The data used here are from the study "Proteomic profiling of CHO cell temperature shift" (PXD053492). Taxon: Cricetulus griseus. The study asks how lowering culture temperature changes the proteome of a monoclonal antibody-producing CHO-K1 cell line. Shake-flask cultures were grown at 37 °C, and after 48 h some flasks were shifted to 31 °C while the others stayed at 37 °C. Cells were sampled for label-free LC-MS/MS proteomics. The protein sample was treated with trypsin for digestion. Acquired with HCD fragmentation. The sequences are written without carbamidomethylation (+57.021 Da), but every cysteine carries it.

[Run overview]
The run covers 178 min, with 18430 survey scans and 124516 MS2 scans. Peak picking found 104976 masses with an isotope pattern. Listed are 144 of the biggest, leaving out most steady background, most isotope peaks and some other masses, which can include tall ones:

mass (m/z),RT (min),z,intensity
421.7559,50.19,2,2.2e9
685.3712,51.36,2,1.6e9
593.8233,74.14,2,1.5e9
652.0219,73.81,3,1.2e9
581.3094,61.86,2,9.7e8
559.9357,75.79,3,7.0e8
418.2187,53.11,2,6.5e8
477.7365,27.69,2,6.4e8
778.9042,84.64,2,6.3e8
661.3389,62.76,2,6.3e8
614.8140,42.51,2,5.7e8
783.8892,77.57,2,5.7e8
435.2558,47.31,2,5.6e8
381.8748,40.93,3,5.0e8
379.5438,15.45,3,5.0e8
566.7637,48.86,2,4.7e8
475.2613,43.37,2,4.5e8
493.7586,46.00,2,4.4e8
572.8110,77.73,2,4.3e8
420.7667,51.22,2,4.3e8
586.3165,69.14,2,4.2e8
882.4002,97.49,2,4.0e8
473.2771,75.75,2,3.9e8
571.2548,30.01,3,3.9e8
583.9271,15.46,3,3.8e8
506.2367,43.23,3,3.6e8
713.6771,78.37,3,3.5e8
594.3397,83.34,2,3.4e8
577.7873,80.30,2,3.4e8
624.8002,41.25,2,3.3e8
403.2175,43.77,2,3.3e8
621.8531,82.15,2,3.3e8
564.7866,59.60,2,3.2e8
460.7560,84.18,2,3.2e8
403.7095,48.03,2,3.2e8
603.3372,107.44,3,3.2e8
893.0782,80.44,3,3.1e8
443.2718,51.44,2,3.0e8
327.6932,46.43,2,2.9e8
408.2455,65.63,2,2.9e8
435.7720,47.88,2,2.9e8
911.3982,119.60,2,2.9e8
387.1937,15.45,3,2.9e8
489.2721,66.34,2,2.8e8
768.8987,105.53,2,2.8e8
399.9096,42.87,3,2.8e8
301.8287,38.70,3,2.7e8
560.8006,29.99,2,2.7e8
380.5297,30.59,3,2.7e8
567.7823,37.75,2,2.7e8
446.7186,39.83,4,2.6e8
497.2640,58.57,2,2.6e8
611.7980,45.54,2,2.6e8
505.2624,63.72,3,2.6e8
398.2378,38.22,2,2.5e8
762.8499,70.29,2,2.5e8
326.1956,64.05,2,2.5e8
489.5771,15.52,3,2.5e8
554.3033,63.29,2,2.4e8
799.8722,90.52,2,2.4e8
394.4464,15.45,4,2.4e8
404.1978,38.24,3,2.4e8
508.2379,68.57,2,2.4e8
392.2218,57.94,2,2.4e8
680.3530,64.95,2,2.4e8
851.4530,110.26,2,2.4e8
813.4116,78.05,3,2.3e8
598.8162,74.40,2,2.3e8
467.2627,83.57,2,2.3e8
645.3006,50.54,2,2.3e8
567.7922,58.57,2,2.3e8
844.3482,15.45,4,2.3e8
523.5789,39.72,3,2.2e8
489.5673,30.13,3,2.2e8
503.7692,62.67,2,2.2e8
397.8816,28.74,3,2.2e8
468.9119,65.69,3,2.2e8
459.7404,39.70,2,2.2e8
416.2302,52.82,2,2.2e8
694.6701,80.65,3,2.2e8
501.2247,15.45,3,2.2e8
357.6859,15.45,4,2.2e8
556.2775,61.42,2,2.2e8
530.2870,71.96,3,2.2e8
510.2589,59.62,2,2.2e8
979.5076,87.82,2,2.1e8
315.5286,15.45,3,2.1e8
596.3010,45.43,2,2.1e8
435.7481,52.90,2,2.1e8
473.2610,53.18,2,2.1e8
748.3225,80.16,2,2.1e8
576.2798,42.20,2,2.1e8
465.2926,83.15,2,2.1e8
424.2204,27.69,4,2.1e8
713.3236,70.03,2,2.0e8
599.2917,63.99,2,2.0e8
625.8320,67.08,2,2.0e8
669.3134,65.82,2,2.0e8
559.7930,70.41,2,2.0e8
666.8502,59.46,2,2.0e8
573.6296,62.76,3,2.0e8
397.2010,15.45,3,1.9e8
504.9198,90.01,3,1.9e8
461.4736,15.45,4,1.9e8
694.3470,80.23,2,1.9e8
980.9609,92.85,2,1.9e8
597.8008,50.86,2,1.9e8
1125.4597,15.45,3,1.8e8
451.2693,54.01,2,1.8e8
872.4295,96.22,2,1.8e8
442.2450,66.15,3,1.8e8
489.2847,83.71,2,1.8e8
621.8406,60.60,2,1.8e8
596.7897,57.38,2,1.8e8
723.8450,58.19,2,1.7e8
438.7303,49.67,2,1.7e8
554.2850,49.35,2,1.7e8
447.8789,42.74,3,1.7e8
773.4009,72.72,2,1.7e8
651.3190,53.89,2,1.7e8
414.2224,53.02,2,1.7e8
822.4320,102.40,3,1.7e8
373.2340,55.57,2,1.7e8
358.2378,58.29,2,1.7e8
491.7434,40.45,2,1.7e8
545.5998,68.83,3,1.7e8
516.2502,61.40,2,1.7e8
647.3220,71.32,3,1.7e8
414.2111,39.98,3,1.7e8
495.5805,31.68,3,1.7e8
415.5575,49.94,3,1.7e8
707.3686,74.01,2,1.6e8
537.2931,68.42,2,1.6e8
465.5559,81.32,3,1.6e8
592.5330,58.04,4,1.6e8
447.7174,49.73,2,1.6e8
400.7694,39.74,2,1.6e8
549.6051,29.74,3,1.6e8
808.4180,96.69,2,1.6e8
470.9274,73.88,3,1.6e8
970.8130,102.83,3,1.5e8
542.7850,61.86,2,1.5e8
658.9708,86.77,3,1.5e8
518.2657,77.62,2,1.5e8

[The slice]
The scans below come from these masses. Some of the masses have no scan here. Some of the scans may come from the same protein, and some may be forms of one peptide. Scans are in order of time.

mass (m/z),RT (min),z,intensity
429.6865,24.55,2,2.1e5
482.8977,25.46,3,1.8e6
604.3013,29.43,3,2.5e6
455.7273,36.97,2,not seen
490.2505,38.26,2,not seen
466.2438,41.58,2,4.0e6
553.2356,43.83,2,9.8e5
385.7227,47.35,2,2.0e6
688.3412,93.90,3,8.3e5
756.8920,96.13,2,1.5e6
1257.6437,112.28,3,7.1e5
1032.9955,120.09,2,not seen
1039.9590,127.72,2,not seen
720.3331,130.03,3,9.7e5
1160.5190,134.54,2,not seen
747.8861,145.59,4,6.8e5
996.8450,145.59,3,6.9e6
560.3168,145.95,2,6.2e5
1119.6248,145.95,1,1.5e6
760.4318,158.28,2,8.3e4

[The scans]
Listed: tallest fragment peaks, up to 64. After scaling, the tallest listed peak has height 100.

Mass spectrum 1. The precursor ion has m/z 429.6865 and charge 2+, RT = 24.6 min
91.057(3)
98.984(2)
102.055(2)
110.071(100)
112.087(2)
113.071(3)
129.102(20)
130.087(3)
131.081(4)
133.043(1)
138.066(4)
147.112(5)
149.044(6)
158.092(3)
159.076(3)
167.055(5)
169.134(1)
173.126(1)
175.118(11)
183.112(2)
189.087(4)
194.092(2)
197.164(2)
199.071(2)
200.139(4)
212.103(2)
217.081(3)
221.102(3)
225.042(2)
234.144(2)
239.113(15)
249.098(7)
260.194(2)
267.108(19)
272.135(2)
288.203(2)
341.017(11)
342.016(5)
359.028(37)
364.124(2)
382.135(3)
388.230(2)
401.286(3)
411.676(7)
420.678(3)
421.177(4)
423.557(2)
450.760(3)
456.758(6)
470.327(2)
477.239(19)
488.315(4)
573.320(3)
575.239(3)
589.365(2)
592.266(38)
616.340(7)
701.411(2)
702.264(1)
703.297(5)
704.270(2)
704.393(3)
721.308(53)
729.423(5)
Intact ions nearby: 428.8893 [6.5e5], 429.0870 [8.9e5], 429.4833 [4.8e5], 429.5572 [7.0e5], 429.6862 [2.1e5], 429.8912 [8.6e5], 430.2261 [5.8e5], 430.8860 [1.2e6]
Likeliest peptide: HEDSTNR
Est. probability: 0.95
Source protein: Heat shock protein 90 alpha (cytosolic), class B member 1 (LOC100754792, A0A8C2MUK8)
Peak annotations:
ion	m/z
Imm-E	102.055
Imm-H	110.071
Imm-R-NH3	112.087
y1-NH3	158.092
y1	175.118
internal-ST	189.087
a2	239.113
b2-H2O	249.098
b2	267.108
y2-NH3	272.135
b3-H2O	364.124
b3	382.135
parent-H2O^2	420.678
parent-NH3^2	421.177
y4	477.239
y5-NH3	575.239
y5	592.266
y6-H2O	703.297
y6	721.308

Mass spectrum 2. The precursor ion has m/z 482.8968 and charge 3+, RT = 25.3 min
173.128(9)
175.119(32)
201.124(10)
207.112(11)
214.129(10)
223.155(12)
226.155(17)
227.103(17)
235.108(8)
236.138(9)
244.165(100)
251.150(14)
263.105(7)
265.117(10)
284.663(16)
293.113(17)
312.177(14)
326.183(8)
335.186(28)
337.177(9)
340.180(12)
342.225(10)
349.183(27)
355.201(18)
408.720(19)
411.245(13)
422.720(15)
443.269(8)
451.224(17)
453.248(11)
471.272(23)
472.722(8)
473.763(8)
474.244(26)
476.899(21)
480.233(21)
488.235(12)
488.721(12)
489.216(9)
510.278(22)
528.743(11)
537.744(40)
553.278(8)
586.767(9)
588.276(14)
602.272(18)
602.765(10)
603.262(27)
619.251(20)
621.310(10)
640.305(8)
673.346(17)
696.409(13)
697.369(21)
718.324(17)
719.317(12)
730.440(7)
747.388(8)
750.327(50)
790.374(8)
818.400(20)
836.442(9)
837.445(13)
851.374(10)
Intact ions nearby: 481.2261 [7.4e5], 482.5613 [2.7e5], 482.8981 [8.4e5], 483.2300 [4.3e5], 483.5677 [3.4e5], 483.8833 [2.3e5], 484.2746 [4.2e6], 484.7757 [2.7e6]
Likeliest peptide: GRKEPEFDDEPK
Est. probability: 0.99
Source protein: Thyroid hormone receptor-associated protein 3 (Thrap3, A0A8C2LF43)
Peak annotations:
ion	m/z
b2	214.129
y2-H2O	226.155
internal-EP	227.103
internal-FD-CO	235.108
b4^2	236.138
y2	244.165
internal-FD	263.105
b5^2	284.663
b6-H2O^2	340.180
b3	342.225
b6^2	349.183
y3-H2O	355.201
b7^2	422.720
a4	443.269
b4-H2O	453.248
b4	471.272
parent-H2O^3	476.899
b8^2	480.233
y4	488.235
y8^2	488.721
b9-H2O^2	528.743
b9^2	537.744
b10^2	602.272
y5	603.262
b6	697.369
y6	750.327

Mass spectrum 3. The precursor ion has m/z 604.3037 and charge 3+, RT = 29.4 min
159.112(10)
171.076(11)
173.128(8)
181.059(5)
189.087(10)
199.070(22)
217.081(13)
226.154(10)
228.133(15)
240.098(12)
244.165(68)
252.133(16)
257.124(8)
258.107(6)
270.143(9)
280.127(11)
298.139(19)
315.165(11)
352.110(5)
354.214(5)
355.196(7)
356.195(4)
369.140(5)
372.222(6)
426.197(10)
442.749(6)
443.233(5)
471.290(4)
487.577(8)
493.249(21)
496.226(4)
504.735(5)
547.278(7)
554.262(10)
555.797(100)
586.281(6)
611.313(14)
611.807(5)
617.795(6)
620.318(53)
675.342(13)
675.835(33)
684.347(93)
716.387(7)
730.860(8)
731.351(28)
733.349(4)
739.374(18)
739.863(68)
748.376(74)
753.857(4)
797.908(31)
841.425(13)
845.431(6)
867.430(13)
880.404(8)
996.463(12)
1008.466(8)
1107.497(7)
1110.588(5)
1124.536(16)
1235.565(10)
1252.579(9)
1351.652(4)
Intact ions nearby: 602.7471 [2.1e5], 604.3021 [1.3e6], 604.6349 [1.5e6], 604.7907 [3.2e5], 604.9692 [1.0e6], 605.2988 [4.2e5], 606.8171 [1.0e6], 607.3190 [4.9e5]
Likeliest peptide: ESVQQEPEREQVQPK
Est. probability: 0.99
Source protein: E2 ubiquitin-conjugating enzyme (Ube2e2, A0A9J7J7B6)
Peak annotations:
ion	m/z
a2	189.087
b2-H2O	199.070
b2	217.081
y2-H2O	226.154
internal-VQ	228.133
internal-QE-H2O	240.098
y2	244.165
internal-QQ	257.124
internal-QE	258.107
b3-H2O	298.139
internal-SVQ	315.165
y3-H2O	354.214
y3-NH3	355.196
y3	372.222
b4-H2O	426.197
y7^2	442.749
y4	471.290
y9-NH3^2	547.278
y9^2	555.797
y10-H2O^2	611.313
y10-NH3^2	611.807
y10^2	620.318
y11-H2O^2	675.342
y11-NH3^2	675.835
y11^2	684.347
y12-H2O^2	739.374
y12-NH3^2	739.863
y12^2	748.376
y13^2	797.908
y14^2	841.425
y9	1110.588

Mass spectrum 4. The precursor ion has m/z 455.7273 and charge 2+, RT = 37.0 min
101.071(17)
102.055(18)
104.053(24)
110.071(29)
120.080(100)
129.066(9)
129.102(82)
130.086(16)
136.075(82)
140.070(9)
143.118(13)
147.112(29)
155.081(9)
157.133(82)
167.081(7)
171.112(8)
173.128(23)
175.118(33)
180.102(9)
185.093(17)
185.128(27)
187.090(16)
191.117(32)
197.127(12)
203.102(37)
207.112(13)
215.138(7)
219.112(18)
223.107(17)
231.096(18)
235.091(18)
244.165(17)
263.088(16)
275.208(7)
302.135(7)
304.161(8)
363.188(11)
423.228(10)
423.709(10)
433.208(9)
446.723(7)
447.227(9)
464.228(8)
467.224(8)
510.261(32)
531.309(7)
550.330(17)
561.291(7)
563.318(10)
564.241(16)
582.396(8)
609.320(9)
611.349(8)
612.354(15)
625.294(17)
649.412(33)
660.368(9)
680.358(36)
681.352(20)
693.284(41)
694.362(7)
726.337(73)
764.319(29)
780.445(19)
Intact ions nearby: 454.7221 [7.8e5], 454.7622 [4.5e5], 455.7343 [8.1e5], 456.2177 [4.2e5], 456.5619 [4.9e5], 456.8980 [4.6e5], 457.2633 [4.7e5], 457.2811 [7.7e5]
Likeliest peptide: TEAVFSEK
Est. probability: 0.99
Source protein: Enoyl-[acyl-carrier-protein] reductase, mitochondrial (Mecr, G3H1X7)
Peak annotations:
ion	m/z
Imm-E	102.055
Imm-F	120.080
y1-H2O	129.102
y1-NH3	130.086
y1	147.112
a2	203.102
b2	231.096
b3	302.135
y3	363.188
parent-H2O^2	446.723
y4	510.261
y5	609.320
y6	680.358

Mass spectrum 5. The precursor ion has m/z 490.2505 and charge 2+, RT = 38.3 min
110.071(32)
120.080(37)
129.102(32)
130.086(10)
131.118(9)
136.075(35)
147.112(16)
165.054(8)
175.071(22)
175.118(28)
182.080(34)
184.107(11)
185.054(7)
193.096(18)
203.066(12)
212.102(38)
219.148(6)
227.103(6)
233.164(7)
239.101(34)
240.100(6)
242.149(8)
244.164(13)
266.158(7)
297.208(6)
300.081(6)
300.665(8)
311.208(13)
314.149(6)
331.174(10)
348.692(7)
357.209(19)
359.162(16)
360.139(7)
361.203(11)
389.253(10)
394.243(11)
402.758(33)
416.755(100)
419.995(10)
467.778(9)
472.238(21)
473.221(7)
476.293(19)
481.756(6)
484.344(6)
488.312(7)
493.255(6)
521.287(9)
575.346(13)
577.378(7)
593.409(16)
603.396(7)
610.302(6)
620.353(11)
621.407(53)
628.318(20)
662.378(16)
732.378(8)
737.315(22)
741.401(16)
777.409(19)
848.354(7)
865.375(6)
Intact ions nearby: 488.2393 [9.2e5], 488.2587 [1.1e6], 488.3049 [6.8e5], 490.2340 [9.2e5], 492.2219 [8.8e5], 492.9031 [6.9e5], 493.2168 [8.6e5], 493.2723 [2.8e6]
Likeliest peptide: KHSQFIGY
Est. probability: 0.65
Source protein: Heat shock protein 90 alpha (cytosolic), class B member 1 (LOC100754792, A0A8C2MUK8), if the peptide is right
Peak annotations:
ion	m/z
Imm-H	110.071
Imm-F	120.080
Imm-Y	136.075
y1	182.080
y2	239.101
b2	266.158
b5-H2O	610.302
b5	628.318
b6	741.401

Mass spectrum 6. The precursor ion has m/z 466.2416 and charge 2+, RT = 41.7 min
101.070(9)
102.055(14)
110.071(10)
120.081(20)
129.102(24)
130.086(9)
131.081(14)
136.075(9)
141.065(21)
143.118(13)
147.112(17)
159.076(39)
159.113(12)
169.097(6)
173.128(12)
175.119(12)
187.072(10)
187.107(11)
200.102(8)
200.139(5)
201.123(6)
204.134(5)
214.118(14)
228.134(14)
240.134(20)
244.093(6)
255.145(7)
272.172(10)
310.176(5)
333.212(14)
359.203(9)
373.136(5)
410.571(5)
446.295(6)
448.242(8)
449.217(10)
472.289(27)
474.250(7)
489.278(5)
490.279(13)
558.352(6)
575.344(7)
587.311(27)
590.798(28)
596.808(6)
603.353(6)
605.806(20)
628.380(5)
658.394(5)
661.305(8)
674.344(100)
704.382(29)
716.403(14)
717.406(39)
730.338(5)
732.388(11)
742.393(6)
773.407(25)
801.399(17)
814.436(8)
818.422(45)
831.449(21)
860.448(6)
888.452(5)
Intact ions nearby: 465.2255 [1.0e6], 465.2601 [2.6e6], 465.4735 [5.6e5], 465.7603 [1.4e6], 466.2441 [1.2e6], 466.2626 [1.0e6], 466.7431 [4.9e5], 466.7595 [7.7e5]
Likeliest peptide: ASVSDLSPR
Est. probability: 0.99
Source protein: Thyroid hormone receptor-associated protein 3 (Thrap3, A0A8C2LF43)
Peak annotations:
ion	m/z
a2	131.081
b2-H2O	141.065
b2	159.076
y1	175.119
y4-NH3^2	228.134
b3-H2O	240.134
y2-NH3	255.145
y2	272.172
y3	359.203
y4	472.289
y5	587.311
y6	674.344
y7	773.407
y8	860.448

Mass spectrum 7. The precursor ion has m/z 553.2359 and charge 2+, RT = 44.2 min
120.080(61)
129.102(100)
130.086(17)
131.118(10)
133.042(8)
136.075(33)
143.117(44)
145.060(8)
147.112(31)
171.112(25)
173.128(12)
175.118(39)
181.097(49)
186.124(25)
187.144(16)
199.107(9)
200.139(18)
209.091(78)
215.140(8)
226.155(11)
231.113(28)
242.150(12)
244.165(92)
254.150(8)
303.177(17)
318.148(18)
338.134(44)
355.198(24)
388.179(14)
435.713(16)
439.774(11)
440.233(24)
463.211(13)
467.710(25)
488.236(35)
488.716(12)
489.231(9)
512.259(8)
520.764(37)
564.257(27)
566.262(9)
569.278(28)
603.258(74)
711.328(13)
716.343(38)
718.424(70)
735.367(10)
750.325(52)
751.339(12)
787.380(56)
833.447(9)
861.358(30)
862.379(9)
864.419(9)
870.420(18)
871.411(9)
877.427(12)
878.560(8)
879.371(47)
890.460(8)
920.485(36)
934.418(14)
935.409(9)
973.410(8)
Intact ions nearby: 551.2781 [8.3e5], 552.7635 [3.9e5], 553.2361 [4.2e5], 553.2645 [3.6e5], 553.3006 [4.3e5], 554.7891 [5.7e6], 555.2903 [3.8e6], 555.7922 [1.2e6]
Relative to scan 2, this peptide measures about 341.21 Da lighter. Recurring here: that scan's y2, y4, y5, y6 and y8^2.
Likeliest peptide: EPEFDDEPK
Est. probability: 0.99
Source protein: Thyroid hormone receptor-associated protein 3 (Thrap3, A0A8C2LF43)
Peak annotations:
ion	m/z
Imm-F	120.080
y1-H2O	129.102
y1-NH3	130.086
y1	147.112
a2	199.107
b2-H2O	209.091
y2-H2O	226.155
y2	244.165
b3-H2O	338.134
y3-H2O	355.198
y4	488.236
y8^2	488.716
y5	603.258
y6	750.325
y7-H2O	861.358
y7	879.371
Another precursor seems to contribute: GLM[Oxidation]AFEHQR/2 at m/z 552.76, with b2 171.112, y1 175.118, y2 303.177, b3 318.148, y3 440.233, y4 569.278, y5 716.343, y6 787.380, y7 934.418

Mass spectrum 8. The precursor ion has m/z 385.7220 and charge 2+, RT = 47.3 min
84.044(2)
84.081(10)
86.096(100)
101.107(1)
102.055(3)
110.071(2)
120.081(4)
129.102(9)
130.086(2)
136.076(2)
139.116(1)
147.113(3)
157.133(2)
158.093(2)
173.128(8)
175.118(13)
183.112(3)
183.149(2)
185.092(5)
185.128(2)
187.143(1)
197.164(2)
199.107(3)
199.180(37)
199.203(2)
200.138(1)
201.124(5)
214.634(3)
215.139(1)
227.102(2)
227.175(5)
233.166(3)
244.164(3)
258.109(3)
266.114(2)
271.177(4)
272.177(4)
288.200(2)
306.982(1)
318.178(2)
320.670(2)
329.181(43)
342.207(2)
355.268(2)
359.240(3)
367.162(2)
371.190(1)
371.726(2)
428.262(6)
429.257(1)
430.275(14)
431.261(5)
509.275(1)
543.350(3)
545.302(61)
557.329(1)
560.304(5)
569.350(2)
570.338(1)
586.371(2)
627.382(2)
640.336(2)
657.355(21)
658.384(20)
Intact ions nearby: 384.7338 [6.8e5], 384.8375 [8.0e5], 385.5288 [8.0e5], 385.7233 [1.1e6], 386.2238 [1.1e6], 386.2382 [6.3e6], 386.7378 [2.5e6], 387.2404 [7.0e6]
Likeliest peptide: none found

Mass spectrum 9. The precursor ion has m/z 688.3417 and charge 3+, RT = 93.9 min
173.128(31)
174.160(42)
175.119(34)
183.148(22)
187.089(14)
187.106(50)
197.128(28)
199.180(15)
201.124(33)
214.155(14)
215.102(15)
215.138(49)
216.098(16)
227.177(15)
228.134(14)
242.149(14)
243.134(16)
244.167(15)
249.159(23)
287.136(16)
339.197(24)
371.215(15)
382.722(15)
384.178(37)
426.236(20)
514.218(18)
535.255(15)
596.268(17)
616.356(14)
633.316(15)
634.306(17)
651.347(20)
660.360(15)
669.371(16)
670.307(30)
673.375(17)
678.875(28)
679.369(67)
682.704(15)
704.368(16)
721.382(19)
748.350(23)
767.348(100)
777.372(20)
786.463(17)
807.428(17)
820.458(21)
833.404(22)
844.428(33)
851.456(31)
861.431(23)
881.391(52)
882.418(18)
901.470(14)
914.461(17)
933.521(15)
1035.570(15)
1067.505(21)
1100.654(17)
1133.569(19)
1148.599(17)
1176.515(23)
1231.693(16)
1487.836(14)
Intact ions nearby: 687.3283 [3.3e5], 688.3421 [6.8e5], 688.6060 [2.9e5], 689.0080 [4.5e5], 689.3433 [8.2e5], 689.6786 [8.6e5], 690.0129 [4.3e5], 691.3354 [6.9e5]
Likeliest peptide: DVPLQSAATLSVNPCTAYR
Est. probability: 0.90
Source protein: Enoyl-[acyl-carrier-protein] reductase, mitochondrial (Mecr, G3H1X7)
Peak annotations:
ion	m/z
y1	175.119
a2	187.106
b2	215.102
internal-QSA	287.136
y6^2	384.178
internal-PLQS	426.236
y5	670.307
y6	767.348
y7	881.391
y9	1067.505

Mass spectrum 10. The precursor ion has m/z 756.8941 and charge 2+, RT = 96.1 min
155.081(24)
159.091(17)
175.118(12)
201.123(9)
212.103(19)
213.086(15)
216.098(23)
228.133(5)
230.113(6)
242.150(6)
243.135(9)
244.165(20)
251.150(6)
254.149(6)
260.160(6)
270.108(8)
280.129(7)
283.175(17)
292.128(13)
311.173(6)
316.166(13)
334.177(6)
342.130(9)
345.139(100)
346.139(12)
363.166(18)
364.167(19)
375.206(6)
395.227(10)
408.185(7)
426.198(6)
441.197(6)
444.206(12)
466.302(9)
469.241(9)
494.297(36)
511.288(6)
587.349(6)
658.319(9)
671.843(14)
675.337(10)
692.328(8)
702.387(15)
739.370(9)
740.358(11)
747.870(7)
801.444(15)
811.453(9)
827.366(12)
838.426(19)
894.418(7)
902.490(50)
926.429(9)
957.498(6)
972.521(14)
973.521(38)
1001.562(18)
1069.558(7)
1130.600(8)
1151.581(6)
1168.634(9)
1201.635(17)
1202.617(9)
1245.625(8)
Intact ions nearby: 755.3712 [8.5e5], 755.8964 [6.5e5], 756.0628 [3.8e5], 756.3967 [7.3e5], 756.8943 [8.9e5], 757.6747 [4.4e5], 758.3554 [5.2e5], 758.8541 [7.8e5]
Likeliest peptide: LGPDEVTVDIDAIR
Est. probability: 0.99
Source protein: Ubiquitin-protein ligase E3A (Ube3a, A0A9J7FMM9)
Peak annotations:
ion	m/z
y1	175.118
y5	587.349
y12^2	671.843
y7	801.444
y8	902.490
y9	1001.562
y10	1130.600
y11	1245.625
Another precursor seems to contribute: GPGVDLPSVNLSMPK/2 at m/z 755.90, with b2 155.081, b3 212.103, y2 244.165, y3 375.206, b5 426.198, y9 972.521

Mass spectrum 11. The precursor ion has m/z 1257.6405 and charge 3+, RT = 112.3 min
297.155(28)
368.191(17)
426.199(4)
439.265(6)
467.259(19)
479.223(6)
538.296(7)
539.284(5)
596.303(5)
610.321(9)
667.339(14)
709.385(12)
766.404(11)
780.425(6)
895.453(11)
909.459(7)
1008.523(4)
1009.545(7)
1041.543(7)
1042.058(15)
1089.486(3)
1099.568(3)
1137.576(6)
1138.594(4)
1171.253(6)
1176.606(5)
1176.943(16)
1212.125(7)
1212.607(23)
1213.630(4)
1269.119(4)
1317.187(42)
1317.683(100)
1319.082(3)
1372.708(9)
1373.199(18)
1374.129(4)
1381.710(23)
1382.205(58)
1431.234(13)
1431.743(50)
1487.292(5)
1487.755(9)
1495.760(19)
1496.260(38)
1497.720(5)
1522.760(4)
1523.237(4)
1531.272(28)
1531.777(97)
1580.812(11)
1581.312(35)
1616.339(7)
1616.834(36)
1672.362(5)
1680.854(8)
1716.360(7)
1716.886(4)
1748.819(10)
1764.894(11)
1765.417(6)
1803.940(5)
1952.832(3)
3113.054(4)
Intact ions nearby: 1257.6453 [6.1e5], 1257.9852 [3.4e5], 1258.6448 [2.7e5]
Likeliest peptide: IEPAQAVAEVEPLPEDYYTRPVN[Deamidated]LTEVTTLQQR
Est. probability: 0.45
Also possible: IEPAQAVAEVEPLPEDYYTRPVNLTEVTTLQQ[Deamidated]R - 0.15; IEPAQAVAEVEPLPEDYYTRPVNLTEVTTLQ[Deamidated]QR - 0.15
The doubt is over which residue is modified.
Source protein: Dynactin subunit 4 (Dctn4, A0A8C2LBV3), if the peptide is right
Peak annotations (best match):
ion	m/z
internal-PAQ	297.155
internal-PAQA	368.191
internal-EPAQ	426.199
y9^2	538.296
b5	539.284
b6	610.321
b7	709.385
b8	780.425
b9	909.459
b10	1008.523
y17^2	1042.058
y18^2	1099.568
b11	1137.576
y31^3	1176.943
y20^2	1212.607
y22^2	1317.683
y23-H2O^2	1373.199
y23^2	1382.205
y24^2	1431.743
y25-NH3^2	1487.755
y25^2	1496.260
y26-H2O^2	1522.760
y26-NH3^2	1523.237
y26^2	1531.777
y27^2	1581.312
y28^2	1616.834
y29-NH3^2	1672.362
y29^2	1680.854
y30^2	1716.360
y31^2	1764.894

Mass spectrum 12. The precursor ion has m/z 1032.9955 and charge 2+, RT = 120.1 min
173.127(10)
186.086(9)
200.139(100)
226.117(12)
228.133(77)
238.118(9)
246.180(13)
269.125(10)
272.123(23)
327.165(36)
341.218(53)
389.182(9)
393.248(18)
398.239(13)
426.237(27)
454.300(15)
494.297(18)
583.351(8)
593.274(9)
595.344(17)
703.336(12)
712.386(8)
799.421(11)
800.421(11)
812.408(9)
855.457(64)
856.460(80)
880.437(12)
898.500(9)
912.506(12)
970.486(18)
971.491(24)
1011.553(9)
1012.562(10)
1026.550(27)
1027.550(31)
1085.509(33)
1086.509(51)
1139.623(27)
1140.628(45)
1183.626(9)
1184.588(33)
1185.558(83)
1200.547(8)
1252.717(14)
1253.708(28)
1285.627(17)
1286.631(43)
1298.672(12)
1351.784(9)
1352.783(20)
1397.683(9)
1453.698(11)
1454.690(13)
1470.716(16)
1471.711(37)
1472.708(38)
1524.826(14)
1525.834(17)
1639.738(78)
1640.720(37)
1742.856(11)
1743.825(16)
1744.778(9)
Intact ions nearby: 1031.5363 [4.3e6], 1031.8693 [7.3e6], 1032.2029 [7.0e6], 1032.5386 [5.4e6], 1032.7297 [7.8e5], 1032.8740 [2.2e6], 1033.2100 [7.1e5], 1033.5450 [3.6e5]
Likeliest peptide: no confident match

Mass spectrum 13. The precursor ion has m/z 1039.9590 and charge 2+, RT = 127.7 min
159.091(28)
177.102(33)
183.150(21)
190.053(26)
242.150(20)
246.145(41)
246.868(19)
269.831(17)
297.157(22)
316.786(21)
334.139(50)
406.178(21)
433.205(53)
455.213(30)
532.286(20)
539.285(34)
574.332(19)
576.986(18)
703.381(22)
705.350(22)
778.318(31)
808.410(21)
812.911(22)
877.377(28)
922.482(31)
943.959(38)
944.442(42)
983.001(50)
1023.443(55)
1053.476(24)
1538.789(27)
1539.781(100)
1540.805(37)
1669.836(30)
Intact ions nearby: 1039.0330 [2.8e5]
Likeliest peptide: GFEVVYMTEPIDEYCVQ
Est. probability: 0.90
Source protein: Heat shock protein 90 alpha (cytosolic), class B member 1 (LOC100754792, A0A8C2MUK8)
Peak annotations:
ion	m/z
a2	177.102
y2	246.145
b3	334.139
y3	406.178
b4	433.205
internal-EPID	455.213
b5	532.286
y8	1023.443

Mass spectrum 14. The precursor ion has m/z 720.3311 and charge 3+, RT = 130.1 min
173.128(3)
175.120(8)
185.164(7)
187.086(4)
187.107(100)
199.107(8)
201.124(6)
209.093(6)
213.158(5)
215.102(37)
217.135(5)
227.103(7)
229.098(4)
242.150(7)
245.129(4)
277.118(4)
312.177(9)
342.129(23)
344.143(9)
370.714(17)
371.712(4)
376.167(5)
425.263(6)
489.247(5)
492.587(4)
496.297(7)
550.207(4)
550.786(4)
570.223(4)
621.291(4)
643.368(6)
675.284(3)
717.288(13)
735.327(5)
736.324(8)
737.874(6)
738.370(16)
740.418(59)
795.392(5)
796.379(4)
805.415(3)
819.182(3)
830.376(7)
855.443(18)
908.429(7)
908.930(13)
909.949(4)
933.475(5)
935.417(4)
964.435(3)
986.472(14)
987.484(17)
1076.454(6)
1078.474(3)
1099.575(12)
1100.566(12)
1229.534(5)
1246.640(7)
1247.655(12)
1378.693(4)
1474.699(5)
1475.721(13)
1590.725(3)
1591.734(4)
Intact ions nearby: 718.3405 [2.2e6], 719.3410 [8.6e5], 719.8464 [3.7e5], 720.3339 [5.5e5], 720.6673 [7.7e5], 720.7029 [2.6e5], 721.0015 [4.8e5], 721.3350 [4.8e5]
Likeliest peptide: DVEPEDPMFLMDPFAIHR
Est. probability: 0.99
Source protein: Myeloid leukemia factor 2 (Mlf2, A0A8C2LSW3)
Peak annotations:
ion	m/z
y1	175.120
a2	187.107
internal-EP-CO	199.107
internal-EP-H2O	209.093
b2	215.102
internal-PF-CO	217.135
internal-EP	227.103
internal-PM	229.098
internal-PF	245.129
y2	312.177
internal-PED	342.129
b3	344.143
y6^2	370.714
internal-PMF	376.167
y3	425.263
y4	496.297
internal-PEDPM	570.223
y5	643.368
internal-PEDPMF	717.288
y12^2	737.874
y6	740.418
y13^2	795.392
y7	855.443
y15^2	908.429
y15^2+i	908.930
y16-NH3^2	964.435
y8	986.472
y8+i	987.484
y9	1099.575
y10	1246.640

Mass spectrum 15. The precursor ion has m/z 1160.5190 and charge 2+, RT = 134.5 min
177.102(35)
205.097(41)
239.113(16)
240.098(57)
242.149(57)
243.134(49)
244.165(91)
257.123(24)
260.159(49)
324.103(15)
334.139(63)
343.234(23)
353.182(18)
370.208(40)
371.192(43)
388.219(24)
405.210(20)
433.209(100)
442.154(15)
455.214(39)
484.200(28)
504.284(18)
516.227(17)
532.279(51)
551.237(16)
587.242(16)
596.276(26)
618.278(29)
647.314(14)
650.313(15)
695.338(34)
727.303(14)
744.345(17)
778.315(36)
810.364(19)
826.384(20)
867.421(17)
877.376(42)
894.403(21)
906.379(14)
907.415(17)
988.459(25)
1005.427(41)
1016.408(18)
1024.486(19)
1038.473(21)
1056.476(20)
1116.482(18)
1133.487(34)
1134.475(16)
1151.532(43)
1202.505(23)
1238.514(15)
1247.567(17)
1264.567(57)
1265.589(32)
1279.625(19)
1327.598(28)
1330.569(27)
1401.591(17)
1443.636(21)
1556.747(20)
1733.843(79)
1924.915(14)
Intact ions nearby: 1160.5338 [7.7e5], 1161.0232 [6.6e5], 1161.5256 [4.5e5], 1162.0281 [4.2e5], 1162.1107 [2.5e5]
Compared with scan 13, this peptide measures about 241.12 Da heavier. Recurring here: scan 13's b3, b4 and b5. Moved by the same mass: scan 13's y8 to 1264.567 (y10 here).
Likeliest peptide: GFEVVYMTEPIDEYCVQQL
Est. probability: 0.99
Source protein: Heat shock protein 90 alpha (cytosolic), class B member 1 (LOC100754792, A0A8C2MUK8)
Peak annotations:
ion	m/z
a2	177.102
b2	205.097
y2-H2O	242.149
y2-NH3	243.134
y2	260.159
b3	334.139
y3-H2O	370.208
y3-NH3	371.192
y3	388.219
a4	405.210
b4	433.209
internal-EPID	455.214
a5	504.284
internal-CVQQ	516.227
b5	532.279
internal-PIDEY	618.278
y5	647.314
b6	695.338
b7	826.384
b9-H2O	1038.473
b9	1056.476
parent-H2O^2	1151.532
y10-NH3	1247.567
y10	1264.567

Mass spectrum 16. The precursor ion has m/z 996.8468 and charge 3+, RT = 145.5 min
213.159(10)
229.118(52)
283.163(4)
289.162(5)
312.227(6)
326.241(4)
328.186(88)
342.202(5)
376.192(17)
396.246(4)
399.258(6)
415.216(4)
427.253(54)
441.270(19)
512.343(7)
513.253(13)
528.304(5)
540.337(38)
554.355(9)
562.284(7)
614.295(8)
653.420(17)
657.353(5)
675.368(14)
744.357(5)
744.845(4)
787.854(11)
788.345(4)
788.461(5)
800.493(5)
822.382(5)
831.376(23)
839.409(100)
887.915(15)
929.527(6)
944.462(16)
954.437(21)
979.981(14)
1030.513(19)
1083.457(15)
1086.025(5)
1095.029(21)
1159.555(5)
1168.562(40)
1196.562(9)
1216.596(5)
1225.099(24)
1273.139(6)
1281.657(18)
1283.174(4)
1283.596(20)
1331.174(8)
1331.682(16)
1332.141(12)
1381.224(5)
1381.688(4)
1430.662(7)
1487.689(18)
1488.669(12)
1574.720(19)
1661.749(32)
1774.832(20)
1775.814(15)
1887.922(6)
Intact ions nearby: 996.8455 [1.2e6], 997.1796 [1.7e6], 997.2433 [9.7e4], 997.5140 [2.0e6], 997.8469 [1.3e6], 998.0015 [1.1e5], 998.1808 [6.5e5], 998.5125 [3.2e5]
Likeliest peptide: DLVVLLFETALLSSGFSLEDPQTHSNR
Est. probability: 0.99
Source protein: Heat shock protein 90 alpha (cytosolic), class B member 1 (LOC100754792, A0A8C2MUK8)
Peak annotations:
ion	m/z
internal-LV	213.159
b2	229.118
y2	289.162
internal-LVV	312.227
internal-VLL	326.241
b3	328.186
y3	376.192
a4	399.258
internal-ETAL	415.216
b4	427.253
a5	512.343
y4	513.253
b5	540.337
y5	614.295
b6	653.420
y14^2	787.854
b7	800.493
y7-NH3	822.382
y15^2	831.376
y7	839.409
y16^2	887.915
b8	929.527
y17^2	944.462
y8	954.437
y18^2	979.981
y19^2	1030.513
y20-H2O^2	1086.025
y20^2	1095.029
y21-H2O^2	1159.555
y21^2	1168.562
y10	1196.562
y22-NH3^2	1216.596
y22^2	1225.099
y23-NH3^2	1273.139
y23^2	1281.657
y11	1283.596
y24^2	1331.174
y24^2+i	1331.682
y12	1430.662
y13	1487.689
y14	1574.720
y15	1661.749
y16	1774.832
y17	1887.922

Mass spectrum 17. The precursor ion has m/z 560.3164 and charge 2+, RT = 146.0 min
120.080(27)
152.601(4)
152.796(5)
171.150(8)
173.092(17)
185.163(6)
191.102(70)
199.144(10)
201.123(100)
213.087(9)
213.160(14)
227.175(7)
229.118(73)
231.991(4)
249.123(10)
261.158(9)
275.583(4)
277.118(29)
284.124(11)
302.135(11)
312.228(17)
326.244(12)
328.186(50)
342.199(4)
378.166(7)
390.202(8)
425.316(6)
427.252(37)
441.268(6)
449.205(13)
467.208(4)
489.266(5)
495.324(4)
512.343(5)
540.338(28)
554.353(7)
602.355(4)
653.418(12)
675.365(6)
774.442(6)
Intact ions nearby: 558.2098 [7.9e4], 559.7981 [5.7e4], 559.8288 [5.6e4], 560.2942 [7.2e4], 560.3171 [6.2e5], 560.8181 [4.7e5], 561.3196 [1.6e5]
Compared with scan 16, this peptide measures about 1868.90 Da lighter. Shared peaks include scan 16's b2, b3, b4, b5 and b6.
Likeliest peptide: DLVVLLFETA
Est. probability: 0.99
Source protein: Heat shock protein 90 alpha (cytosolic), class B member 1 (LOC100754792, A0A8C2MUK8)
Peak annotations:
ion	m/z
Imm-F	120.080
internal-VV-CO	171.150
y2-H2O	173.092
internal-LV-CO	185.163
y2	191.102
internal-VV	199.144
a2	201.123
internal-LV	213.160
internal-LL	227.175
b2	229.118
internal-FE-CO	249.123
internal-LF	261.158
internal-FE	277.118
y3-H2O	302.135
internal-LVV	312.228
internal-VLL	326.244
b3	328.186
internal-FET	378.166
internal-LFE	390.202
b4	427.252
y4-H2O	449.205
y4	467.208
a5	512.343
b5	540.338
b6	653.418
y6-H2O	675.365
y7-H2O	774.442

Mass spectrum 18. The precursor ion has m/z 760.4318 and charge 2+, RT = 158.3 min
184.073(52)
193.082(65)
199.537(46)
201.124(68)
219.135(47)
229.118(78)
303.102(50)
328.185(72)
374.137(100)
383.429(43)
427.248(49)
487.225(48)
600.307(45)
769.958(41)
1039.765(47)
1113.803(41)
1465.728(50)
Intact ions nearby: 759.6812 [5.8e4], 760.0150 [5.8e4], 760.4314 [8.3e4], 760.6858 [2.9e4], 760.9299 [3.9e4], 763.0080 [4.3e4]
Compared with scan 17, the neutral mass is about 400.23 Da heavier. Shared peaks include scan 17's b2, b3 and b4.
Likeliest peptide: DLVVLLFETALLSS
Est. probability: 0.75
Source protein: Heat shock protein 90 alpha (cytosolic), class B member 1 (LOC100754792, A0A8C2MUK8), if the peptide is right
Peak annotations:
ion	m/z
y2	193.082
a2	201.124
b2	229.118
b3	328.185
b4	427.248

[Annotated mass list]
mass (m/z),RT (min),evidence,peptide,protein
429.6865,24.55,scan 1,HEDSTNR,"Heat shock protein 90 alpha (cytosolic), class B member 1 (A0A8C2MUK8)"
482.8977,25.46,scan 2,GRKEPEFDDEPK,Thrap3
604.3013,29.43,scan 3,ESVQQEPEREQVQPK,Ube2e2
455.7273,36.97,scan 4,TEAVFSEK,Mecr
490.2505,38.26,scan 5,KHSQFIGY (uncertain),"Heat shock protein 90 alpha (cytosolic), class B member 1 (A0A8C2MUK8), if the peptide is right"
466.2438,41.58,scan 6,ASVSDLSPR,Thrap3
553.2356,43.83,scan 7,EPEFDDEPK,Thrap3
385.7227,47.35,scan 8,not assigned,-
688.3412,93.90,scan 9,DVPLQSAATLSVNPCTAYR,Mecr
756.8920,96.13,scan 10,LGPDEVTVDIDAIR,Ube3a
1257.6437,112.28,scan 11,IEPAQAVAEVEPLPEDYYTRPVN[Deamidated]LTEVTTLQQR (only a guess),"Dctn4, if the peptide is right"
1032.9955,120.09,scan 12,not assigned,-
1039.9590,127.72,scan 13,GFEVVYMTEPIDEYCVQ,"Heat shock protein 90 alpha (cytosolic), class B member 1 (A0A8C2MUK8)"
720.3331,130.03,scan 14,DVEPEDPMFLMDPFAIHR,Mlf2
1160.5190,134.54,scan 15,GFEVVYMTEPIDEYCVQQL,"Heat shock protein 90 alpha (cytosolic), class B member 1 (A0A8C2MUK8)"
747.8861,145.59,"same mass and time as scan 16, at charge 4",DLVVLLFETALLSSGFSLEDPQTHSNR,"Heat shock protein 90 alpha (cytosolic), class B member 1 (A0A8C2MUK8)"
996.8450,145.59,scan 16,DLVVLLFETALLSSGFSLEDPQTHSNR,"Heat shock protein 90 alpha (cytosolic), class B member 1 (A0A8C2MUK8)"
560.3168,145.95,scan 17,DLVVLLFETA,"Heat shock protein 90 alpha (cytosolic), class B member 1 (A0A8C2MUK8)"
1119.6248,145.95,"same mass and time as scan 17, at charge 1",DLVVLLFETA,"Heat shock protein 90 alpha (cytosolic), class B member 1 (A0A8C2MUK8)"
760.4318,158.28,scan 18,DLVVLLFETALLSS (uncertain),"Heat shock protein 90 alpha (cytosolic), class B member 1 (A0A8C2MUK8), if the peptide is right"

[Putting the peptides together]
- Scans 1, 13, 15, 16 and 17: 5 peptides of Heat shock protein 90 alpha (cytosolic), class B member 1 (LOC100754792, A0A8C2MUK8). These scans cover residues 442-448, 507-525 and 653-679 of its 724 residues. Scans 5 and 18 may belong here too.
- Scans 2, 6 and 7: 3 peptides of Thyroid hormone receptor-associated protein 3 (Thrap3, A0A8C2LF43). These scans cover residues 237-245 and 437-448 of its 952 residues.
- Scans 4 and 9: 2 peptides of Enoyl-[acyl-carrier-protein] reductase, mitochondrial (Mecr, G3H1X7). These scans cover residues 140-147 and 155-173 of its 373 residues.